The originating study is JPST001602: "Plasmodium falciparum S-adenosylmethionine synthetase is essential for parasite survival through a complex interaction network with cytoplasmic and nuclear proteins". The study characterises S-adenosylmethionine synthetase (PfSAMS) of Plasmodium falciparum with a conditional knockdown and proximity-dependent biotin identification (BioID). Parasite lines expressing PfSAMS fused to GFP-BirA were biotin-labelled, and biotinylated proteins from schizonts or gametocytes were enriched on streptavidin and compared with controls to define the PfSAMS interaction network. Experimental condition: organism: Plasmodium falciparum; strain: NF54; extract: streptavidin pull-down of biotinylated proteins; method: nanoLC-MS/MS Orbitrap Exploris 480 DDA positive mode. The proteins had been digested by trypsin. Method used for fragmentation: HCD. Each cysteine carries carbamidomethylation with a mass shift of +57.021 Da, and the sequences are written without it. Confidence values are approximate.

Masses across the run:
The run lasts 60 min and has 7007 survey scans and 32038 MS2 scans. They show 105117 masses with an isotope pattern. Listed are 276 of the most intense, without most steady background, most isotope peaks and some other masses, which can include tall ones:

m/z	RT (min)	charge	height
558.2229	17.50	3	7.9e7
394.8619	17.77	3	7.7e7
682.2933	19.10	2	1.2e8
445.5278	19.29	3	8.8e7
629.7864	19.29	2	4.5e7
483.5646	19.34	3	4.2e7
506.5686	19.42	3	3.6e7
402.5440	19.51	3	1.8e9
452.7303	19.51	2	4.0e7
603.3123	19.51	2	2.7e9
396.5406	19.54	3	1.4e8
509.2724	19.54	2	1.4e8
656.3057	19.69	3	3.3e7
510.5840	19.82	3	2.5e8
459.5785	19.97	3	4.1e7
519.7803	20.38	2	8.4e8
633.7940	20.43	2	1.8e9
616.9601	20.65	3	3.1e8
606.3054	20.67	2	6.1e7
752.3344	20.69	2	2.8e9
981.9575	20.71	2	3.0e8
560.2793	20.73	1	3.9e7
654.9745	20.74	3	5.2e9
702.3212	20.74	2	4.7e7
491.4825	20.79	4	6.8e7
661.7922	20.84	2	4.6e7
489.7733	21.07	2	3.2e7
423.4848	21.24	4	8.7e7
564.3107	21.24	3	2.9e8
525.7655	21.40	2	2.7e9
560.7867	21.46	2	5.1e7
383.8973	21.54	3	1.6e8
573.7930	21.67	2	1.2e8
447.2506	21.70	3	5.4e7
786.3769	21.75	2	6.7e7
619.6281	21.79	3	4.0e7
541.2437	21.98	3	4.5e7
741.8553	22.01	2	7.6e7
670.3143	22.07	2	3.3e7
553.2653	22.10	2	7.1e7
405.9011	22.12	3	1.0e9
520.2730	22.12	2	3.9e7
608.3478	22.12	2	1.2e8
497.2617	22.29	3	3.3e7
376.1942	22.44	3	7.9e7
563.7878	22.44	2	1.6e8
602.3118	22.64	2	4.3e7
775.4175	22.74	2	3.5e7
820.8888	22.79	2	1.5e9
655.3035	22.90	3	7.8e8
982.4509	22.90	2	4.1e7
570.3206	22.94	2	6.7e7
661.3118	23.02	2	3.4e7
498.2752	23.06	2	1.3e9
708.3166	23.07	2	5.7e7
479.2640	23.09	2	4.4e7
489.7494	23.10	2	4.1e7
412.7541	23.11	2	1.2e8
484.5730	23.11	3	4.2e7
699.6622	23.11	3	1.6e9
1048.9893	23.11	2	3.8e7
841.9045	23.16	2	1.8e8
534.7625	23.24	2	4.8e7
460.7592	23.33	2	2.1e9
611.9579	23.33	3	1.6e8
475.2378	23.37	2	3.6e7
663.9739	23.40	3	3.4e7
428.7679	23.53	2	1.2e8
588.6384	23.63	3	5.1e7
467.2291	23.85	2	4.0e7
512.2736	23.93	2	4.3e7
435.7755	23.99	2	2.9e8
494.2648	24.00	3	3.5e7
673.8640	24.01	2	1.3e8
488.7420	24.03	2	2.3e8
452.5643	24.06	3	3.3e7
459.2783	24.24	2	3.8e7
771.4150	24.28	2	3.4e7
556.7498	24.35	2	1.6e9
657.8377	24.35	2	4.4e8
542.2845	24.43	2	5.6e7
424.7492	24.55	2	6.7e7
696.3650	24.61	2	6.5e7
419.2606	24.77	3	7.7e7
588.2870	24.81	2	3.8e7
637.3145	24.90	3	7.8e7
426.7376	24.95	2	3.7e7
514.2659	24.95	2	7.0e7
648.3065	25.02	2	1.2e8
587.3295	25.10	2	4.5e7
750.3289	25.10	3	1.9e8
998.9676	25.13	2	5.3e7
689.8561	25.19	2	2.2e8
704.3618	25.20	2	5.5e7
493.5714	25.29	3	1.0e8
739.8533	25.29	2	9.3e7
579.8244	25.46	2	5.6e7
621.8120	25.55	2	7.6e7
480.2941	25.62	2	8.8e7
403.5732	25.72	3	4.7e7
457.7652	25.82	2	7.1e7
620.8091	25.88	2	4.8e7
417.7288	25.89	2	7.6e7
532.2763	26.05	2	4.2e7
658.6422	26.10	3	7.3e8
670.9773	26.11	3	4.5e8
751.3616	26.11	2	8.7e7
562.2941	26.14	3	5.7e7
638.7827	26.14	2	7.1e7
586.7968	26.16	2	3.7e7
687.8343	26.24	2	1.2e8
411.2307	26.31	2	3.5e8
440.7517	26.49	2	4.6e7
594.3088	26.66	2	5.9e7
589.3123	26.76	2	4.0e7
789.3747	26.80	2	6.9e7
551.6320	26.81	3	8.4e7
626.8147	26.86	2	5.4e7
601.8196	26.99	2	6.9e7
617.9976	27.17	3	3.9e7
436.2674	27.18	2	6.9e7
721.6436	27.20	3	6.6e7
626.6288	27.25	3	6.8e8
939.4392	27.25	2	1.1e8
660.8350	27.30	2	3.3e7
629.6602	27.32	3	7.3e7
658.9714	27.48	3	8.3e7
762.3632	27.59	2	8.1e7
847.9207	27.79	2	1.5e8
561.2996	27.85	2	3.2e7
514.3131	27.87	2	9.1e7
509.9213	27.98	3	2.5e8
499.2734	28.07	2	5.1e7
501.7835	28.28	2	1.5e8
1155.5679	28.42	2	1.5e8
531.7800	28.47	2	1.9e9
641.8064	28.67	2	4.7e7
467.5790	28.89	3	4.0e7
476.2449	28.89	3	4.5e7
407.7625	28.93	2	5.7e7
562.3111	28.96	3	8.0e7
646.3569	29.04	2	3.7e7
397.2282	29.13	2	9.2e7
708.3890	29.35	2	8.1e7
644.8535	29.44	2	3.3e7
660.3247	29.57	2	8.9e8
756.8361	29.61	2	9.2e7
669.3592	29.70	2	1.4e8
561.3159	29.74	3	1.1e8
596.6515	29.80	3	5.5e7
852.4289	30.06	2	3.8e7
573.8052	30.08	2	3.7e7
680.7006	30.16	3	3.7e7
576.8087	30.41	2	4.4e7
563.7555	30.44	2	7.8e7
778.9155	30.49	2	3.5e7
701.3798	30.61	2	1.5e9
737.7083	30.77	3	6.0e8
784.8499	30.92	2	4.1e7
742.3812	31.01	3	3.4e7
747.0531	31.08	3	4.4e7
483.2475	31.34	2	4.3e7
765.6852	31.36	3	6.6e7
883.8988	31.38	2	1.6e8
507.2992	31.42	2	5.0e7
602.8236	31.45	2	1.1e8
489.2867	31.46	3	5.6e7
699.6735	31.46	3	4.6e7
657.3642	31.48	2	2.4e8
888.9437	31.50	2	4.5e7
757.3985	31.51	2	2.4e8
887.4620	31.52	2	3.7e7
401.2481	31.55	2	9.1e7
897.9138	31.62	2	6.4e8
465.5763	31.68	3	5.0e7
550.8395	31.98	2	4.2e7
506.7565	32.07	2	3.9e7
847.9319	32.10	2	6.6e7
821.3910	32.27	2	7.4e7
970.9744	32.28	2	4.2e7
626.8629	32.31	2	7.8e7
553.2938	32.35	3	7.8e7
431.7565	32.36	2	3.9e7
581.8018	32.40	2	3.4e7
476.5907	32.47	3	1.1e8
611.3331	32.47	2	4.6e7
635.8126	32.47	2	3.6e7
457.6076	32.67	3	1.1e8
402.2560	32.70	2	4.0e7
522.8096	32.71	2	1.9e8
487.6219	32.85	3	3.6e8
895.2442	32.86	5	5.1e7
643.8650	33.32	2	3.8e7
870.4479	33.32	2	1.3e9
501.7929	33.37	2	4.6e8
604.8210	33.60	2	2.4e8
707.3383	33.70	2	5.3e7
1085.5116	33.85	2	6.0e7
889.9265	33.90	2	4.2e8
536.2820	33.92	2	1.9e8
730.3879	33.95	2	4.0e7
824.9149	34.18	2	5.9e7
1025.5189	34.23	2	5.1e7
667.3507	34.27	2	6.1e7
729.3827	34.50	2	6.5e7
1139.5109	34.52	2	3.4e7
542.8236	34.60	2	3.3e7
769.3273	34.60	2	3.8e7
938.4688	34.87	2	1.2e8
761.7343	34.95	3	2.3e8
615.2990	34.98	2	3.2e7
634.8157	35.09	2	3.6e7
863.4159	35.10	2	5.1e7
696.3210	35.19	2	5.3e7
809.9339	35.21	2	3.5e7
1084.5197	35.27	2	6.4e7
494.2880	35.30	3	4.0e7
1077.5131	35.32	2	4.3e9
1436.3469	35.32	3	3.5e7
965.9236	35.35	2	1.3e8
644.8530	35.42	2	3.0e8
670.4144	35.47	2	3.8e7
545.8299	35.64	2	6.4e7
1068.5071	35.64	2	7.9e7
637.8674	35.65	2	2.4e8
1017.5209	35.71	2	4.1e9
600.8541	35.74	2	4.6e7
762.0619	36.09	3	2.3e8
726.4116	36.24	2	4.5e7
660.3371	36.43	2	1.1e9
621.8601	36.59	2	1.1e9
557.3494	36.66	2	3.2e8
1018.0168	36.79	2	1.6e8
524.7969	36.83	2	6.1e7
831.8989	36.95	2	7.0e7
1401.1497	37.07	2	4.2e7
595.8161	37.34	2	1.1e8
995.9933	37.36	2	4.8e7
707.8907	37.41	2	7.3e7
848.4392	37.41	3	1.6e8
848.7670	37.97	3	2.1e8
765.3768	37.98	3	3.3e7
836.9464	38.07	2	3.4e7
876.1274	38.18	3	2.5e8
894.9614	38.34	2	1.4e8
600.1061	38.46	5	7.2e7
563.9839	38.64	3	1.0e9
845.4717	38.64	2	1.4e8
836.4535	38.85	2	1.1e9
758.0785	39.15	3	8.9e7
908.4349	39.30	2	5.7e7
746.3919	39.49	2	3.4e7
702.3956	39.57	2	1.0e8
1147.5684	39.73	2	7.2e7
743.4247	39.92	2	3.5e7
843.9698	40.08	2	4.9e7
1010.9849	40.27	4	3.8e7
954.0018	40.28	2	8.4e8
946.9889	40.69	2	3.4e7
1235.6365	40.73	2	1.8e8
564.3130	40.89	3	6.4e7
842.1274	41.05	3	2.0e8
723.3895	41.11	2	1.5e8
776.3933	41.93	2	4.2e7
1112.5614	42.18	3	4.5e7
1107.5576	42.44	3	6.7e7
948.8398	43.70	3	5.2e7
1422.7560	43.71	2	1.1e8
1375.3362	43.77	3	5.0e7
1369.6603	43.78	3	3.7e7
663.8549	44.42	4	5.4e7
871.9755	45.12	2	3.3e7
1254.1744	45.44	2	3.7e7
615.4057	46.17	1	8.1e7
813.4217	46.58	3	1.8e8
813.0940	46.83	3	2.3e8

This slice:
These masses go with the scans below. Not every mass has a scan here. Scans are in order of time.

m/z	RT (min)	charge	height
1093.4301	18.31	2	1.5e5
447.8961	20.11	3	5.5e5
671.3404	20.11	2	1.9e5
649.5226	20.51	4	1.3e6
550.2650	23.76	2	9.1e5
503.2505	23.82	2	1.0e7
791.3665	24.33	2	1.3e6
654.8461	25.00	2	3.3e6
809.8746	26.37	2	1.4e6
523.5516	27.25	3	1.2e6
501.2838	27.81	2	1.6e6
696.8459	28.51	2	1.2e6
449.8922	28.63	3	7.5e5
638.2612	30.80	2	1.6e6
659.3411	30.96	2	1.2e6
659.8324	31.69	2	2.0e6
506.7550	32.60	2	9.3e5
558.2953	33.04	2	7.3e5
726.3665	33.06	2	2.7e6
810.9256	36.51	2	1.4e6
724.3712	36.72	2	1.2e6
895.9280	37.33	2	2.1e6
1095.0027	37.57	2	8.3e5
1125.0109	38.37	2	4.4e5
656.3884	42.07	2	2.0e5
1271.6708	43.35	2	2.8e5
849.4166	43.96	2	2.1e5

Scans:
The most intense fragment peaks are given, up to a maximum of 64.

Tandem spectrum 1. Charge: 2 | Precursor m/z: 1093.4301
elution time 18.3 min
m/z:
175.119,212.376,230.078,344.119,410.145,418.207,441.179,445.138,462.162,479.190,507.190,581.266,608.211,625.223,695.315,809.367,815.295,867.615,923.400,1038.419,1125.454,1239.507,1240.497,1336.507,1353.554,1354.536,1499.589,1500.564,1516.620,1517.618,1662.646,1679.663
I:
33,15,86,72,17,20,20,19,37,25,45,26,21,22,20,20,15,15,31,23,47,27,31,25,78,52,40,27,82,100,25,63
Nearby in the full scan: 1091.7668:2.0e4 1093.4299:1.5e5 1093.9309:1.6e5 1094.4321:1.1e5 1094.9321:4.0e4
Peak annotations:
mz,ion
175.119,y1
418.207,y3
581.266,y4
695.315,y5
809.367,y6
923.400,y7
1038.419,y8
1125.454,y9
1239.507,y10
1353.554,y11
1516.620,y12
1679.663,y13
230.078,b2
344.119,b3
507.190,b4
1336.507,y11-17
1499.589,y12-17
1662.646,y13-17
815.295,b6-18
479.190,a4
441.179,internal-NYY
1517.618,y12 M+1
Ranked matches: {"DNNYYYNNSDNNNYNER": 0.99}

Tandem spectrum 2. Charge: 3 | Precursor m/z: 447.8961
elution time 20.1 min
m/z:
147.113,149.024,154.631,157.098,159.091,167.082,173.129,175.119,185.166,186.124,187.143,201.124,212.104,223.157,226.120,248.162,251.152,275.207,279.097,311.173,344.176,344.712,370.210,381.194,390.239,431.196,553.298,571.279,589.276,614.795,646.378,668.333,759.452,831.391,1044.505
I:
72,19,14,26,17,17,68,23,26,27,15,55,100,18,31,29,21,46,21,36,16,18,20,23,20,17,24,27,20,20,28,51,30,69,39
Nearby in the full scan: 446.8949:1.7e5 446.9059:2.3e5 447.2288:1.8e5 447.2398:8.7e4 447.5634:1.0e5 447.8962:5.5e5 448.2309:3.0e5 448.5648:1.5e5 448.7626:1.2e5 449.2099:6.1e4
Peak annotations:
mz,ion
147.113,y1
275.207,y2
390.239,y3
553.298,y4
668.333,y5
831.391,y6
1044.505,y8
571.279,y9^2+
614.795,y10^2+
201.124,b2
589.276,b10-18^2+
173.129,a2
212.104,internal-PN
279.097,internal-YD
311.173,internal-PNV
Ranked matches: {"ISPNVYDYDKK": 0.99}

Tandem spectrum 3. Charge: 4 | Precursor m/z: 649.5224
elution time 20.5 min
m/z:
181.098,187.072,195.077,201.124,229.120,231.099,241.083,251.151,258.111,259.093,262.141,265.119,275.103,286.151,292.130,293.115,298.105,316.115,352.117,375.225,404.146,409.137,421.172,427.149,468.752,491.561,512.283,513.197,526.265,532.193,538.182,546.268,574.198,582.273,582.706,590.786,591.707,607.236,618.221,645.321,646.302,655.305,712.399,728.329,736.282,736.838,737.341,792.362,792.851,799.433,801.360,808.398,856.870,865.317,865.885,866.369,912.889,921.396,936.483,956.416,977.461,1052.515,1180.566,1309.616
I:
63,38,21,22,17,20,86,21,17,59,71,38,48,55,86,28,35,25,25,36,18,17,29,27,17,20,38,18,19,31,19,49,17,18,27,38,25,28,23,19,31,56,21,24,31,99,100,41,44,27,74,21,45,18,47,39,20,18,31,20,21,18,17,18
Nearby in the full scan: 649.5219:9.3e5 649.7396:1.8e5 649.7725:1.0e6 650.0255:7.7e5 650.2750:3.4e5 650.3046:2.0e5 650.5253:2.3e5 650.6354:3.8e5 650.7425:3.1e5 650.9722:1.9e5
Peak annotations:
mz,ion
262.141,y2
375.225,y3
512.283,y4
712.399,y6
799.433,y7
936.483,y8
468.752,y8^2+
526.265,y9^2+
1180.566,y10
590.786,y10^2+
1309.616,y11
655.305,y11^2+
736.838,y12^2+
491.561,y12^3+
801.360,y13^2+
865.885,y14^2+
292.130,b2
421.172,b3
607.236,b5
736.282,b6
865.317,b7
582.273,y10-17^2+
646.302,y11-18^2+
728.329,y12-17^2+
792.362,y13-18^2+
792.851,y13-17^2+
856.870,y14-18^2+
921.396,y15-18^2+
275.103,b2-17
404.146,b3-17
187.072,internal-EG
201.124,internal-SI
229.120,internal-ID
231.099,internal-EE-28
241.083,internal-EE-18
251.151,internal-IH
258.111,internal-QE
259.093,internal-EE
265.119,internal-EY-28
293.115,internal-EY
298.105,internal-EGE-18
316.115,internal-EGE
737.341,y12^2+ M+1
Ranked matches: {"YQEGEEEEEYEEDHSSIHIDK": 0.99}

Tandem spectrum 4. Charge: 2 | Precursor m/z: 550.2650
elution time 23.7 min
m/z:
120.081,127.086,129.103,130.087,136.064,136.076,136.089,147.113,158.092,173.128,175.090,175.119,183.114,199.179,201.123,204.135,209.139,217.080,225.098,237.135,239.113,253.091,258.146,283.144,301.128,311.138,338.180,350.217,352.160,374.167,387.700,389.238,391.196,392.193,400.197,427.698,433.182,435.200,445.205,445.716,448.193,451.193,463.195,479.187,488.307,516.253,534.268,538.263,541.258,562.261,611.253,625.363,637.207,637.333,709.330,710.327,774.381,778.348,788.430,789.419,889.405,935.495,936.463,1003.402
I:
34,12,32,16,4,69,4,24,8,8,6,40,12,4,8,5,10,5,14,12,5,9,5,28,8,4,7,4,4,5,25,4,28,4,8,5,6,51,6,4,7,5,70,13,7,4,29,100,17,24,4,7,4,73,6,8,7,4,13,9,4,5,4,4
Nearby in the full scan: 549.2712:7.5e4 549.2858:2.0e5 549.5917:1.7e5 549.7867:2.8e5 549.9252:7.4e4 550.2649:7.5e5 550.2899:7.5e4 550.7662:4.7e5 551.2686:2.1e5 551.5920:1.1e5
Peak annotations:
mz,ion
175.119,y1
391.196,y3
538.263,y4
637.333,y5
774.381,y6
387.700,y6^2+
889.405,y7
445.205,y7^2+
463.195,b4
562.261,b5
709.330,b6
158.092,y1-17
374.167,y3-17
778.348,b7-18
183.114,a2
435.200,a4
534.268,a5
541.258,precursor-18^2+
209.139,internal-HV-28
217.080,internal-SE
225.098,internal-DH-28
237.135,internal-HV
253.091,internal-DH
352.160,internal-VDH
120.081,immonium F
Ranked matches: {"(-17.03)-QVDHVFSER": 0.99}

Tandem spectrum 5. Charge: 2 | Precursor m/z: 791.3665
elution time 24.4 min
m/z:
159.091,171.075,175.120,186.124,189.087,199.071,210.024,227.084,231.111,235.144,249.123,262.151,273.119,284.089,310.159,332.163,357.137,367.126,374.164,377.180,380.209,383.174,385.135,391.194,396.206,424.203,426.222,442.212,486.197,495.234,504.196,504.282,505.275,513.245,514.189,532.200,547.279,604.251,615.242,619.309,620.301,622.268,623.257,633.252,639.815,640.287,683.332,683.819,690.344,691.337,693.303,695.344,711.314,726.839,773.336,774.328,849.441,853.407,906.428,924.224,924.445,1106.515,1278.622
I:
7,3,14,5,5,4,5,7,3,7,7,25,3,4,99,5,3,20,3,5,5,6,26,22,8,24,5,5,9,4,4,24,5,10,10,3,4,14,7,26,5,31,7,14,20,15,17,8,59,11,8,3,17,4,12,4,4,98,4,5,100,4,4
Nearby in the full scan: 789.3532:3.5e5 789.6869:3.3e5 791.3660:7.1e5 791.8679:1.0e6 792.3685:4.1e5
Peak annotations:
mz,ion
175.120,y1
262.151,y2
391.194,y3
504.282,y4
619.309,y5
690.344,y6
853.407,y7
924.445,y8
1278.622,y9
639.815,y9^2+
683.332,y10^2+
726.839,y11^2+
374.164,y3-17
906.428,y8-18
199.071,b2-18
640.287,b4-18
711.314,b5-18
189.087,a2
424.203,internal-SK(+226.08)-18
442.212,internal-SK(+226.08)
Ranked matches: {"ESSK(+226.08)AYADIESR": 0.90}

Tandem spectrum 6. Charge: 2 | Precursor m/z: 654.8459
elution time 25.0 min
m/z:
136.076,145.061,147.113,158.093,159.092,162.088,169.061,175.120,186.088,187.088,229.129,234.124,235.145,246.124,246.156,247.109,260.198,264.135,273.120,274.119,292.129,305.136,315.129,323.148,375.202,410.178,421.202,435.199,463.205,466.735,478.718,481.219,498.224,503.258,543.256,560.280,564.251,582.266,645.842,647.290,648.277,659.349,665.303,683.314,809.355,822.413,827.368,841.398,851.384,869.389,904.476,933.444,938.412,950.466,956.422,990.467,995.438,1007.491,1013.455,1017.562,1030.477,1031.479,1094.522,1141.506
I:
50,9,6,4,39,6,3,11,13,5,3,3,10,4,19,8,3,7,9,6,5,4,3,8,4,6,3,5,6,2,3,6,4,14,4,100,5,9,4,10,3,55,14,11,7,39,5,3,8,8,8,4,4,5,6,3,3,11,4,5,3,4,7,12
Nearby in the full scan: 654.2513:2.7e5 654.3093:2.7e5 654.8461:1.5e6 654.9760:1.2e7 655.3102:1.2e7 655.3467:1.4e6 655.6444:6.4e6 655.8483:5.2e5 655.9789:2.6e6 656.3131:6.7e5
Peak annotations:
mz,ion
147.113,y1
260.198,y2
904.476,y8
1017.562,y9
292.129,b2
274.119,b2-18
1031.479,b9-18
264.135,a2
645.842,precursor-18^2+
136.076,immonium Y
Ranked matches: {"QYINNDTSILK": 0.90}
Likely interfering peptide: NAHSATTWSGQYVGGAEAR (3+), giving y1 175.120, b2 186.088, y2 246.156, b3 323.148, y3 375.202, b4 410.178, b5 481.219, y5 503.258, y6 560.280, b6 582.266, y7 659.349, b7 683.314, y8 822.413, b8 869.389, b9 956.422, y10 1007.491, y11 1094.522, b11 1141.506

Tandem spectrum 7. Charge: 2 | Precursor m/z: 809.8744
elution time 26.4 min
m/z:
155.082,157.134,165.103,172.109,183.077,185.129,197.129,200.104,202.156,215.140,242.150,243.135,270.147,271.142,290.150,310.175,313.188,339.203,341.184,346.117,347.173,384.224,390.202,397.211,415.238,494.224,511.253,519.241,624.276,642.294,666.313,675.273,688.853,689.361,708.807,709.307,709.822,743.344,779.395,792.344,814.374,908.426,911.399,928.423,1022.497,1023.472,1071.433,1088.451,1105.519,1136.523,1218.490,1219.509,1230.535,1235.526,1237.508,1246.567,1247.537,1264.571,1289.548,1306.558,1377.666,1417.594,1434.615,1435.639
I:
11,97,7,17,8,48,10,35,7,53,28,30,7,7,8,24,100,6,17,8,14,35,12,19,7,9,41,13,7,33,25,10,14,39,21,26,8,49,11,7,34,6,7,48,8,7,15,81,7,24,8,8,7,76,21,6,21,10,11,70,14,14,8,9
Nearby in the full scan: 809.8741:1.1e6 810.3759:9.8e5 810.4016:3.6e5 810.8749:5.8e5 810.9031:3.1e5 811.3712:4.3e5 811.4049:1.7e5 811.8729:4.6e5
Peak annotations:
mz,ion
310.175,y2
397.211,y3
511.253,y4
642.294,y5
743.344,y6
814.374,y7
928.423,y8
1088.451,y9
1235.526,y10
1306.558,y11
1434.615,y12
185.129,b2
313.188,b3
384.224,b4
494.224,y4-17
624.276,y5-18
911.399,y8-17
1071.433,y9-17
1218.490,y10-17
1417.594,y12-17
708.807,y12-18^2+
709.307,y12-17^2+
157.134,a2
172.109,internal-QA-28
200.104,internal-QA
242.150,internal-LQ
346.117,internal-CNA
347.173,internal-QAF
Ranked matches: {"ALQAFCNATMNSYK": 0.99}

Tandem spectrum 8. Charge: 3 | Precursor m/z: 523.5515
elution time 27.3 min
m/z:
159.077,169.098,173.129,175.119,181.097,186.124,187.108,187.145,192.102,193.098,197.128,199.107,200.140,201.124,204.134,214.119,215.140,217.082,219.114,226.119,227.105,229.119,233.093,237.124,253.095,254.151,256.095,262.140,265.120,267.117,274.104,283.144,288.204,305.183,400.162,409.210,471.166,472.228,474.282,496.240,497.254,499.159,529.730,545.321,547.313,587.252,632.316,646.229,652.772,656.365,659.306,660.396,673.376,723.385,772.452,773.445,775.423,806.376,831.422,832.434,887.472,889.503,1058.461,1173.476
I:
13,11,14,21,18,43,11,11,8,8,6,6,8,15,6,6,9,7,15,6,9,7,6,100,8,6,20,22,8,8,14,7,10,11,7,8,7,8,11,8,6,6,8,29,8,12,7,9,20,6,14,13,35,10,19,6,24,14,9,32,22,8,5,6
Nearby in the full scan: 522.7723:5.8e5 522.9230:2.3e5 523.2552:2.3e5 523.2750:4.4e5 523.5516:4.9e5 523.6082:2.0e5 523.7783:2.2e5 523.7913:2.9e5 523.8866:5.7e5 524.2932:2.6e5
Peak annotations:
mz,ion
262.140,y2
409.210,y3
496.240,y4
659.306,y5
806.376,y6
472.228,y7^2+
1058.461,y8
529.730,y8^2+
1173.476,y9
587.252,y9^2+
652.772,y10^2+
265.120,b2
237.124,a2
400.162,internal-DHF
499.159,internal-MDDH
Ranked matches: {"TYMDDHFYSFDK": 0.99}

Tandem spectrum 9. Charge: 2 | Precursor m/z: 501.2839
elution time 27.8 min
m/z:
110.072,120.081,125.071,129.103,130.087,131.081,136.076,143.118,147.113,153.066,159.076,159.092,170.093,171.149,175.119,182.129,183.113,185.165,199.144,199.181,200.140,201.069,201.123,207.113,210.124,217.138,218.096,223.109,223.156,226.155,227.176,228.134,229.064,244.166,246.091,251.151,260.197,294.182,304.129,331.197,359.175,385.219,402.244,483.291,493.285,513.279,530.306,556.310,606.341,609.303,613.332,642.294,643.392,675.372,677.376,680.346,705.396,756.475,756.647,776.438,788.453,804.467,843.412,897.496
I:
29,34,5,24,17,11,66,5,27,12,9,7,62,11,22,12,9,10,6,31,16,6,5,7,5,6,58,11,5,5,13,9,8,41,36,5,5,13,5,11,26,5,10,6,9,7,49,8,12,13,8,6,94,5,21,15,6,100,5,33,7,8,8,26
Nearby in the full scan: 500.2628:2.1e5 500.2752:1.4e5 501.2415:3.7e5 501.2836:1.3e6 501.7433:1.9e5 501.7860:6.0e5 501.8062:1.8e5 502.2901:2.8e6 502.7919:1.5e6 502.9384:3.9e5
Peak annotations:
mz,ion
175.119,y1
402.244,y3
530.306,y4
643.392,y5
756.475,y6
246.091,b2
359.175,b3
385.219,y3-17
513.279,y4-17
229.064,b2-17
218.096,a2
Ranked matches: {"NMLIQNLR": 0.99}

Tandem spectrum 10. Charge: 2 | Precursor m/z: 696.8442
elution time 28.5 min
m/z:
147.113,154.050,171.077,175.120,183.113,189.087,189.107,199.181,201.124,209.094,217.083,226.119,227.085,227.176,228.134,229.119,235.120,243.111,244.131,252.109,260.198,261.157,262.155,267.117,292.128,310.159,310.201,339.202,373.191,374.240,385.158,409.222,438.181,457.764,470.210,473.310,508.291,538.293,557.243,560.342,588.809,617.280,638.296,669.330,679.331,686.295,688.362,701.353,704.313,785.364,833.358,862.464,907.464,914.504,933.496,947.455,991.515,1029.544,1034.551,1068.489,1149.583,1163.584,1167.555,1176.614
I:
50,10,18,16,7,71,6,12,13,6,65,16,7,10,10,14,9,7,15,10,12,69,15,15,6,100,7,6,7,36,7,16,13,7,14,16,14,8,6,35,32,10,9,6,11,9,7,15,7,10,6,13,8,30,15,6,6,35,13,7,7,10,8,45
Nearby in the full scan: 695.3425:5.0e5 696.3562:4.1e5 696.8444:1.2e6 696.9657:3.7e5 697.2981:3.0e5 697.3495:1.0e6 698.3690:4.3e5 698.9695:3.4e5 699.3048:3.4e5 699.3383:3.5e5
Peak annotations:
mz,ion
147.113,y1
261.157,y2
374.240,y3
473.310,y4
560.342,y5
457.764,y6^2+
1029.544,y7
1176.614,y8
588.809,y8^2+
217.083,b2
833.358,b5
244.131,y2-17
189.087,a2
228.134,internal-LN
470.210,internal-DK(+226.08)
557.243,internal-DK(+226.08)S
617.280,internal-FDK(+226.08)
704.313,internal-FDK(+226.08)S
Ranked matches: {"SEFDK(+226.08)SVLNK": 0.90}

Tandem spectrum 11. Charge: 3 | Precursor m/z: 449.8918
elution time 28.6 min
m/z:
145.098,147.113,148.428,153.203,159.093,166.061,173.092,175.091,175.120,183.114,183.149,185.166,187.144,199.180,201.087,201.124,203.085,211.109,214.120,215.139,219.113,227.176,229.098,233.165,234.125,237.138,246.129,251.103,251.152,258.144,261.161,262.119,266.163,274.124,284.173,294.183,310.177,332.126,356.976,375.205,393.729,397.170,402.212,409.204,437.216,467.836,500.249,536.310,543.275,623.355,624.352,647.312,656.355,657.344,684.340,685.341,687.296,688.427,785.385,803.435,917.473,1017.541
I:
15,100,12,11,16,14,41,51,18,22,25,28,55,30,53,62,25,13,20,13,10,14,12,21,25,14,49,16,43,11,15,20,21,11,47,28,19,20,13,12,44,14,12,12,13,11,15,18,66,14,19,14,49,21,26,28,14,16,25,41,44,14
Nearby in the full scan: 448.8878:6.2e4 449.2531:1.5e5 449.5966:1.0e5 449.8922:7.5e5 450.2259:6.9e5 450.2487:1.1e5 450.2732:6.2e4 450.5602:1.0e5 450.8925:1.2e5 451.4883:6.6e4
Peak annotations:
mz,ion
147.113,y1
284.173,y2
543.275,y4
656.355,y5
803.435,y6
402.212,y6^2+
917.473,y7
203.085,b2
332.126,b3
266.163,y2-18
500.249,y8-17^2+
175.091,a2
375.205,internal-NFL
397.170,internal-CVH
Ranked matches: {"MAEVNFLCVHK": 0.99}

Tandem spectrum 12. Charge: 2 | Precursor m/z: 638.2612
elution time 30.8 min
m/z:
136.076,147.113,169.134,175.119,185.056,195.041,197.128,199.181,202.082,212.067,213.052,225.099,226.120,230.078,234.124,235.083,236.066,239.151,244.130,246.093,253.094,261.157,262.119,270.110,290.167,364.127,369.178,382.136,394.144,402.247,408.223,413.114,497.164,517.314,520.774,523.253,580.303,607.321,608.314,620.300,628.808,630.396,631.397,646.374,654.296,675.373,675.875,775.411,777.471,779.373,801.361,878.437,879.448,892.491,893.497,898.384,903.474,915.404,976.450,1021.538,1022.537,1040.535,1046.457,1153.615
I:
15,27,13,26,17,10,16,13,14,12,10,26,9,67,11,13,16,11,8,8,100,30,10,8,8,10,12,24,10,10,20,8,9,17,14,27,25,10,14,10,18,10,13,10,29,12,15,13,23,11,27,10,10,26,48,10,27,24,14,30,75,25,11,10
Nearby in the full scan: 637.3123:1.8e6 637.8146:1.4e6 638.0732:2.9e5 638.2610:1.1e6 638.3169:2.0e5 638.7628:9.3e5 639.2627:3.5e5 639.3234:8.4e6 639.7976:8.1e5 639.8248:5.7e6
Peak annotations:
mz,ion
147.113,y1
261.157,y2
408.223,y3
523.253,y4
654.296,y5
801.361,y6
915.404,y7
1046.457,y8
230.078,b2
244.130,y2-17
898.384,y7-17
212.067,b2-18
213.052,b2-17
202.082,a2
394.144,internal-FMD
Ranked matches: {"DNMNFMDFNK": 0.99}

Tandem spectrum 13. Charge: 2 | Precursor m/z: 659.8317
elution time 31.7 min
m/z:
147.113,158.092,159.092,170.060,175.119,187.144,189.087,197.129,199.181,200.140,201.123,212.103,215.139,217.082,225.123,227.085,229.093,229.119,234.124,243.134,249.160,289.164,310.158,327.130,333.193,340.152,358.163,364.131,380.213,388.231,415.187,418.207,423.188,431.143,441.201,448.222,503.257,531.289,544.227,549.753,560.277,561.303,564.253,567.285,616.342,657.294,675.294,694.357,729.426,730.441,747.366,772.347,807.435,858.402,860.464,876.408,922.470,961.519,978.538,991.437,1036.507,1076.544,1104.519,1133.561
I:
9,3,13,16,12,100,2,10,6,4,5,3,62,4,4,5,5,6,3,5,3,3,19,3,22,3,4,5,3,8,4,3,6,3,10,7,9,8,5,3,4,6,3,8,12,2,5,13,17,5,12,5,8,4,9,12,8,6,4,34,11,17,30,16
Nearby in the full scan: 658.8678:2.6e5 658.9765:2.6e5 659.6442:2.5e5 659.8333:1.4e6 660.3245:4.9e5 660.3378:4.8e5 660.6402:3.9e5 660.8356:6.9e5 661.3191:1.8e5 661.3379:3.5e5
Peak annotations:
mz,ion
147.113,y1
333.193,y2
448.222,y3
561.303,y4
747.366,y6
876.408,y7
991.437,y8
1104.519,y9
215.139,b2
858.402,y7-18
197.129,b2-18
187.144,a2
201.123,internal-ID-28
225.123,internal-EL-18
229.119,internal-ID
243.134,internal-EL
340.152,internal-IDE-18
358.163,internal-IDE
431.143,internal-DEGE
159.092,immonium W
Ranked matches: {"TLIDEGELDWK": 0.99}

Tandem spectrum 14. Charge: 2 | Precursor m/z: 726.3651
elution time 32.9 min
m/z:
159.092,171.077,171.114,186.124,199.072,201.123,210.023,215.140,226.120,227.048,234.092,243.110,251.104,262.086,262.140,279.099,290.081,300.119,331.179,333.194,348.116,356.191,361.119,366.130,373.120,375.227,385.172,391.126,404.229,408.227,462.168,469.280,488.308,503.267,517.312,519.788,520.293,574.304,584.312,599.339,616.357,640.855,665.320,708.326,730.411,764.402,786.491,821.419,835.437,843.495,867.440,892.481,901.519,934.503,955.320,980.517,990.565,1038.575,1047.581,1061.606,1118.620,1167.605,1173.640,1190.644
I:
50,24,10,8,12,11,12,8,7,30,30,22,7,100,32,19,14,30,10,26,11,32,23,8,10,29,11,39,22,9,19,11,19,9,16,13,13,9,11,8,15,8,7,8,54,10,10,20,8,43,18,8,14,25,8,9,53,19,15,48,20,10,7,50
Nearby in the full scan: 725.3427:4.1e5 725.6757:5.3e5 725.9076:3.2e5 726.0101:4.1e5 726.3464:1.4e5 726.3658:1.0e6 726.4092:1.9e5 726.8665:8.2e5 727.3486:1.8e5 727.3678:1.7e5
Peak annotations:
mz,ion
262.140,y2
375.227,y3
488.308,y4
730.411,y6
843.495,y7
990.565,y8
1061.606,y9
1190.644,y10
262.086,b2
391.126,b3
462.168,b4
599.339,y5-17
373.120,b3-18
234.092,a2
243.110,internal-NQ
290.081,internal-CE
356.191,internal-INQ
361.119,internal-CEA
469.280,internal-INQI
Ranked matches: {"TCEAFINQIIDK": 0.99}

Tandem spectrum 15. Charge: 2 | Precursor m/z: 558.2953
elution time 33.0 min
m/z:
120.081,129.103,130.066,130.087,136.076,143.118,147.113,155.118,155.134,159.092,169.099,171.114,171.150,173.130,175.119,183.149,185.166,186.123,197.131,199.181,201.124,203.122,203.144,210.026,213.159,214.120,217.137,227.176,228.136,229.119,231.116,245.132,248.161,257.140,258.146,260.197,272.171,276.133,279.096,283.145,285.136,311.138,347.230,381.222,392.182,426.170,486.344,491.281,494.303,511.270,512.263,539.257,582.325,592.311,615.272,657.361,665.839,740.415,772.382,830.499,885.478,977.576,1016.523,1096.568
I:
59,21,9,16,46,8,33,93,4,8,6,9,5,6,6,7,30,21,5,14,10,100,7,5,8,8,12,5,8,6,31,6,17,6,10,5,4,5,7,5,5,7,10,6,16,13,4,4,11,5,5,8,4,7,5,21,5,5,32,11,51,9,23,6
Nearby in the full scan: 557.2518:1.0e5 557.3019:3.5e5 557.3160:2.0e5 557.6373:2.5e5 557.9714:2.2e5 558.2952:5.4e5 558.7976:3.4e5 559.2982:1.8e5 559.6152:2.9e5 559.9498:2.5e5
Peak annotations:
mz,ion
147.113,y1
248.161,y2
347.230,y3
494.303,y4
657.361,y5
772.382,y6
885.478,y7
1016.523,y8
231.116,b2
129.103,y1-18
130.087,y1-17
203.122,a2
173.130,internal-VT-28
201.124,internal-VT
217.137,internal-ML-28
229.119,internal-LD
245.132,internal-ML
283.145,internal-YF-28
311.138,internal-YF
392.182,internal-LDY
426.170,internal-DYF
120.081,immonium F
136.076,immonium Y
Ranked matches: {"VMLDYFVTK": 0.99}

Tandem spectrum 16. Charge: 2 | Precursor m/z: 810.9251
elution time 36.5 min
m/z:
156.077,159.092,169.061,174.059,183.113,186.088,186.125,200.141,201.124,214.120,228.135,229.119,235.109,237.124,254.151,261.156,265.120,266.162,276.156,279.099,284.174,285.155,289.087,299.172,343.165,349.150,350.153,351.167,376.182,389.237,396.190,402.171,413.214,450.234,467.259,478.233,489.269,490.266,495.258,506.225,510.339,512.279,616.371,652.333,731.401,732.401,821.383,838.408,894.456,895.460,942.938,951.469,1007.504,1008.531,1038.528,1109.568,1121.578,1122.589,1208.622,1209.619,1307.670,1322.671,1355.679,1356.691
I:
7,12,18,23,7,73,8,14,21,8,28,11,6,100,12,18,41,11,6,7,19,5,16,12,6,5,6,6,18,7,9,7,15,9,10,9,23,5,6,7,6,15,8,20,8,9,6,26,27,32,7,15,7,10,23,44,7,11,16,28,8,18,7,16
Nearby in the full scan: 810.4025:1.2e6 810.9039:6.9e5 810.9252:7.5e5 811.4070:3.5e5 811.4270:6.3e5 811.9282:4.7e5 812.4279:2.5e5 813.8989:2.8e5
Peak annotations:
mz,ion
261.156,y2
376.182,y3
489.269,y4
652.333,y5
838.408,y6
1038.528,y8
1109.568,y9
1208.622,y10
1322.671,y11
186.088,b2
299.172,b3
413.214,b4
512.279,b5
821.383,y6-17
169.061,b2-17
396.190,b4-17
495.258,b5-17
285.155,internal-NVA
506.225,internal-YLDN
159.092,immonium W
Ranked matches: {"ANINVASIWYLDNK": 0.99}

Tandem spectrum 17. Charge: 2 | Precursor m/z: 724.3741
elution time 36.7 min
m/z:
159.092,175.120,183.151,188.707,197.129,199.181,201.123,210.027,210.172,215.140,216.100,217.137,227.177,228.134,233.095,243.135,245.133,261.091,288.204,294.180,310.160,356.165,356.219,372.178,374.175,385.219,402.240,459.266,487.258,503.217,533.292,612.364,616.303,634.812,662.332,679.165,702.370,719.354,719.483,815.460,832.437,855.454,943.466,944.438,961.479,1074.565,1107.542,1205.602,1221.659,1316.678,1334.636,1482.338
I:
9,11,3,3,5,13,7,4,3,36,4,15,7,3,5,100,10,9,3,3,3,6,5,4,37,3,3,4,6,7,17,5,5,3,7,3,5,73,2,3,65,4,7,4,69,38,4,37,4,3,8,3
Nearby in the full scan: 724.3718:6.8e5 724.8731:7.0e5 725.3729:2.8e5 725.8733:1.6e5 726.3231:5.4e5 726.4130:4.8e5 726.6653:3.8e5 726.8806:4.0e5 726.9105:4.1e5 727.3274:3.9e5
Peak annotations:
mz,ion
175.120,y1
288.204,y2
533.292,y4
662.332,y5
719.354,y6
832.437,y7
961.479,y8
1074.565,y9
1205.602,y10
1334.636,y11
243.135,b2
374.175,b3
487.258,b4
616.303,b5
385.219,y3-17
943.466,y8-18
356.165,b3-18
215.140,a2
459.266,a4
217.137,internal-ML-28
228.134,internal-NI
233.095,internal-EM-28
245.133,internal-ML
261.091,internal-EM
356.219,internal-LEL
503.217,internal-EMLE
Ranked matches: {"IEMLELGEMNIR": 0.99}

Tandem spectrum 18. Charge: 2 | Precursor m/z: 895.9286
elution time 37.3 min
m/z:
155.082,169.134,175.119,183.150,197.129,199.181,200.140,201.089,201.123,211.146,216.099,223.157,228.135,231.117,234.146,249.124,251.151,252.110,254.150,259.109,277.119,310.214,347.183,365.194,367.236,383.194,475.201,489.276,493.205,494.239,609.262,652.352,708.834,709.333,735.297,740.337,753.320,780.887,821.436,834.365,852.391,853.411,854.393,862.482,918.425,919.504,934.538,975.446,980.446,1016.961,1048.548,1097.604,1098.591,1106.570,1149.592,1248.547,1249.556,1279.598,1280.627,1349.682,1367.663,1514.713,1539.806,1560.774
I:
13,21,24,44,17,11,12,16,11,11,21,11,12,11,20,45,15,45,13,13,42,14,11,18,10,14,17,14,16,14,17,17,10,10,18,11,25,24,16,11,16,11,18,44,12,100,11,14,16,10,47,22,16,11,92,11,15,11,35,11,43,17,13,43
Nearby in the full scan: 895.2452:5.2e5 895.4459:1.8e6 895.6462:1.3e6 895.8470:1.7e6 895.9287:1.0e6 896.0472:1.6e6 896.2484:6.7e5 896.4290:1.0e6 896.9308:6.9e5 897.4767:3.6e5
Peak annotations:
mz,ion
175.119,y1
489.276,y4
652.352,y5
862.482,y7
919.504,y8
1048.548,y9
1149.592,y10
1280.627,y11
1367.663,y12
1514.713,y13
277.119,b2
259.109,b2-18
493.205,b4-18
249.124,a2
155.082,internal-GP
183.150,internal-PL-28
201.123,internal-SI
211.146,internal-PL
Ranked matches: {"EFFSMTEGPLYNSIR": 0.99}

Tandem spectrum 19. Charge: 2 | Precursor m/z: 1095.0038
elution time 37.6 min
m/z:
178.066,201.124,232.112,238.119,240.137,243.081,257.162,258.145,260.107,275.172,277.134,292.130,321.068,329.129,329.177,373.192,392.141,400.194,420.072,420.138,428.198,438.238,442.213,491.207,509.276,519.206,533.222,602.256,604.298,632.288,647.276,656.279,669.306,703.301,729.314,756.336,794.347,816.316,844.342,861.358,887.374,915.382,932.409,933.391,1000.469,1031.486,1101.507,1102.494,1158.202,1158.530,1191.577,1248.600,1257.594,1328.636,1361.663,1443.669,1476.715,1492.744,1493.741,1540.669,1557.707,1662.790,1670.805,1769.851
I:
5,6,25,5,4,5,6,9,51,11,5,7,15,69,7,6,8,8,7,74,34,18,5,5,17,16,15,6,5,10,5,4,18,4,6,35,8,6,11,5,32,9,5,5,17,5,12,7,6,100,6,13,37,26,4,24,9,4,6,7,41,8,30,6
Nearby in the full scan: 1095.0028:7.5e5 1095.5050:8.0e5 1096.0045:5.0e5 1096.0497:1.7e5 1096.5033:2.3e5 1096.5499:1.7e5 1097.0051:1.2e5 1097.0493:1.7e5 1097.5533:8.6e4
Peak annotations:
mz,ion
275.172,y2
438.238,y3
509.276,y4
669.306,y5
756.336,y6
887.374,y7
1000.469,y8
1101.507,y9
1158.530,y10
1257.594,y11
1328.636,y12
1443.669,y13
1557.707,y14
1670.805,y15
1769.851,y16
260.107,b2
420.138,b3
519.206,b4
632.288,b5
861.358,b7
932.409,b8
257.162,y2-18
258.145,y2-17
1540.669,y14-17
729.314,b6-17
844.342,b7-17
915.382,b8-17
232.112,a2
392.141,a3
604.298,a5
292.130,internal-YQ
321.068,internal-CC
373.192,internal-CVL
533.222,internal-CCVL
Ranked matches: {"VCCVLNDAVGTLMSCAYQK": 0.99}

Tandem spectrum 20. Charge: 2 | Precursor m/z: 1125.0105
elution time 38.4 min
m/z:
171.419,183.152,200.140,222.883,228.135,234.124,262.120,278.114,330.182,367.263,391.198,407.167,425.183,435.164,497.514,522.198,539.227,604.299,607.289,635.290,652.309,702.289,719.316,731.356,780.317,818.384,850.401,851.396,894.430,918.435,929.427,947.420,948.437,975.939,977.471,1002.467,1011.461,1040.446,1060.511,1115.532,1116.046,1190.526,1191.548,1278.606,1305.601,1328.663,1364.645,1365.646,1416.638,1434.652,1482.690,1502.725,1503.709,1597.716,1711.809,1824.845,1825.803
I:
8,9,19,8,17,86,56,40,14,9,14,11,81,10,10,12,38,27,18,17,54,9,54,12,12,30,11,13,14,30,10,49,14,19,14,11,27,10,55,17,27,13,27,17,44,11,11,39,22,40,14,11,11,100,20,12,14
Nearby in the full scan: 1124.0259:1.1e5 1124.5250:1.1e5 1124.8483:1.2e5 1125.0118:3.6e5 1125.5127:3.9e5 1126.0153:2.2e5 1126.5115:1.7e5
Peak annotations:
mz,ion
604.299,y5
719.316,y6
818.384,y7
947.420,y8
1060.511,y9
1191.548,y10
1305.601,y11
1434.652,y12
1597.716,y13
1824.845,y15
262.120,b2
425.183,b3
539.227,b4
652.309,b5
702.289,y6-17
929.427,y8-18
1416.638,y12-18
407.167,b3-18
522.198,b4-17
635.290,b5-17
1040.446,b8-18
234.124,a2
200.140,internal-NI-28
228.135,internal-NI
278.114,internal-YN
391.198,internal-YNI
Ranked matches: {"NFYNIYENMIEVDEDNVK": 0.99}

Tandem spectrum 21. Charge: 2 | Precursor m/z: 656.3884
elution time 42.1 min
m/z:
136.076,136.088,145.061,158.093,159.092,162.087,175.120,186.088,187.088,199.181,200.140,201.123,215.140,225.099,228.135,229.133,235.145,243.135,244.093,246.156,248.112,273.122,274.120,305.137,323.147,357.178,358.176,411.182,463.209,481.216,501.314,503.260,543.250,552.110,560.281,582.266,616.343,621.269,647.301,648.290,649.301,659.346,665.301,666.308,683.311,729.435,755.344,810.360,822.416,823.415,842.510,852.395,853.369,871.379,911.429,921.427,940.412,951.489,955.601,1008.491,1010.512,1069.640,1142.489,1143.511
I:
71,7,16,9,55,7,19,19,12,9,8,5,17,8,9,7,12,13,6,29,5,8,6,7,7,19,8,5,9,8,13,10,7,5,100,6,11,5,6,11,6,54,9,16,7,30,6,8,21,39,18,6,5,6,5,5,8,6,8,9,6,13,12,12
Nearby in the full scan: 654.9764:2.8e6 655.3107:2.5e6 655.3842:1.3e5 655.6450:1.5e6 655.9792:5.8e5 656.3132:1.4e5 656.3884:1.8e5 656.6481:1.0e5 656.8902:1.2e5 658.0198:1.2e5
Peak annotations:
mz,ion
175.120,y1
501.314,y4
616.343,y5
729.435,y6
842.510,y7
955.601,y8
1069.640,y9
243.135,b2
357.178,b3
158.093,y1-17
215.140,a2
Ranked matches: {"IENLILDVLNR": 0.99}
Likely interfering peptide: NAHSATTWSGQYVGGAEAR (3+), giving b2 186.088, y2 246.156, b3 323.147, b5 481.216, y5 503.260, y6 560.281, b6 582.266, y7 659.346, b7 683.311, y8 822.416

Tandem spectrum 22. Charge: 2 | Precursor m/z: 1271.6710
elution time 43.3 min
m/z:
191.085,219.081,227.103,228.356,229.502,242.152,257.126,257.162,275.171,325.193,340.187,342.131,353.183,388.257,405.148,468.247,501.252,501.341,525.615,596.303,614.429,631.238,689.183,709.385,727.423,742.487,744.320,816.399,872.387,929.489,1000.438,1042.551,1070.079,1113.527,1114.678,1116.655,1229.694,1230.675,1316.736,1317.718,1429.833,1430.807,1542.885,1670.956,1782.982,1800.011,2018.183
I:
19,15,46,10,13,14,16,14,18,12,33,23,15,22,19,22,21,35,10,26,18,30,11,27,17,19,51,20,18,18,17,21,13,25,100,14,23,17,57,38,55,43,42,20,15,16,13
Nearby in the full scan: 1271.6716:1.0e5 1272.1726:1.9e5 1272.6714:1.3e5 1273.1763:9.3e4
Peak annotations:
mz,ion
275.171,y2
388.257,y3
501.341,y4
614.429,y5
742.487,y6
1114.678,y9
1229.694,y10
1316.736,y11
1429.833,y12
1542.885,y13
1670.956,y14
219.081,b2
405.148,b4
631.238,b6
744.320,b7
872.387,b8
1000.438,b9
1113.527,b10
257.162,y2-18
191.085,a2
227.103,internal-PE
242.152,internal-IQ
257.126,internal-QQ
340.187,internal-PEI
342.131,internal-DPE
468.247,internal-PEIQ
596.303,internal-PEIQQ
Ranked matches: {"SMADPEIQQIISDPQFQIILQK": 0.99}

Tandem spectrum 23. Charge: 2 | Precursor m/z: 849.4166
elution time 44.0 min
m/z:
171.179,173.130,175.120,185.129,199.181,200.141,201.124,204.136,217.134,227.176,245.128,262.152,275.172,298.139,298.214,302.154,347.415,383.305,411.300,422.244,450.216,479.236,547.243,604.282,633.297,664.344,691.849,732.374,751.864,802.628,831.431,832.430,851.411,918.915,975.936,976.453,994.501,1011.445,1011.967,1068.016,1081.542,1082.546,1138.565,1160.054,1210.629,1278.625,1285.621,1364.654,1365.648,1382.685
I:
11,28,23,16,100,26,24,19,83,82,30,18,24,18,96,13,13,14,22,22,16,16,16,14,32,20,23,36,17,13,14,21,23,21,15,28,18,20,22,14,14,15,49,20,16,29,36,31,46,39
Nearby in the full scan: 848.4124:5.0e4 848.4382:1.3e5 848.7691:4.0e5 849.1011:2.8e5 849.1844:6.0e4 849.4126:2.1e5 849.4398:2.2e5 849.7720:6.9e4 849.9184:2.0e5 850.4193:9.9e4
Peak annotations:
mz,ion
204.136,y2
275.172,y3
422.244,y4
732.374,y6
831.431,y7
994.501,y8
1081.542,y9
1138.565,y10
1285.621,y11
1382.685,y12
691.849,y12^2+
1364.654,y12-18
1365.648,y12-17
298.139,b3-18
302.154,internal-PFG
1082.546,y9 M+1
Ranked matches: {"DSIPFGSYVFYFAGK": 0.99}
Likely interfering peptide: LIALLANGEFHSGEQLGETLGMSR (3+), giving y1 175.120, b2 227.176, y2 262.152, b3 298.214, b4 411.300, y4 450.216, y6 664.344

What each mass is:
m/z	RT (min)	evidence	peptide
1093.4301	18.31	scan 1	DNNYYYNNSDNNNYNER
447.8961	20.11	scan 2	ISPNVYDYDKK
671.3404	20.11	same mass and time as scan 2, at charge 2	ISPNVYDYDKK
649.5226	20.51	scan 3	YQEGEEEEEYEEDHSSIHIDK
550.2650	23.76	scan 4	(-17.03)-QVDHVFSER
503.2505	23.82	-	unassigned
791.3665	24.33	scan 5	ESSK(+226.08)AYADIESR
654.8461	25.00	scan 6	QYINNDTSILK
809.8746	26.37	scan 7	ALQAFCNATMNSYK
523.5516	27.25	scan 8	TYMDDHFYSFDK
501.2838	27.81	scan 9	NMLIQNLR
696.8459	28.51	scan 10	SEFDK(+226.08)SVLNK
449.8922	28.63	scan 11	MAEVNFLCVHK
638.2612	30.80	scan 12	DNMNFMDFNK
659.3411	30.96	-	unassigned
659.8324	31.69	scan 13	TLIDEGELDWK
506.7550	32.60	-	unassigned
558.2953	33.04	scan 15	VMLDYFVTK
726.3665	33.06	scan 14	TCEAFINQIIDK
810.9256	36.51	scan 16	ANINVASIWYLDNK
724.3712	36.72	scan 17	IEMLELGEMNIR
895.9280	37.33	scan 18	EFFSMTEGPLYNSIR
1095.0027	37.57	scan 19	VCCVLNDAVGTLMSCAYQK
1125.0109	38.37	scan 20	NFYNIYENMIEVDEDNVK
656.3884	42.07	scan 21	IENLILDVLNR
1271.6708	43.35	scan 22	SMADPEIQQIISDPQFQIILQK
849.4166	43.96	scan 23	DSIPFGSYVFYFAGK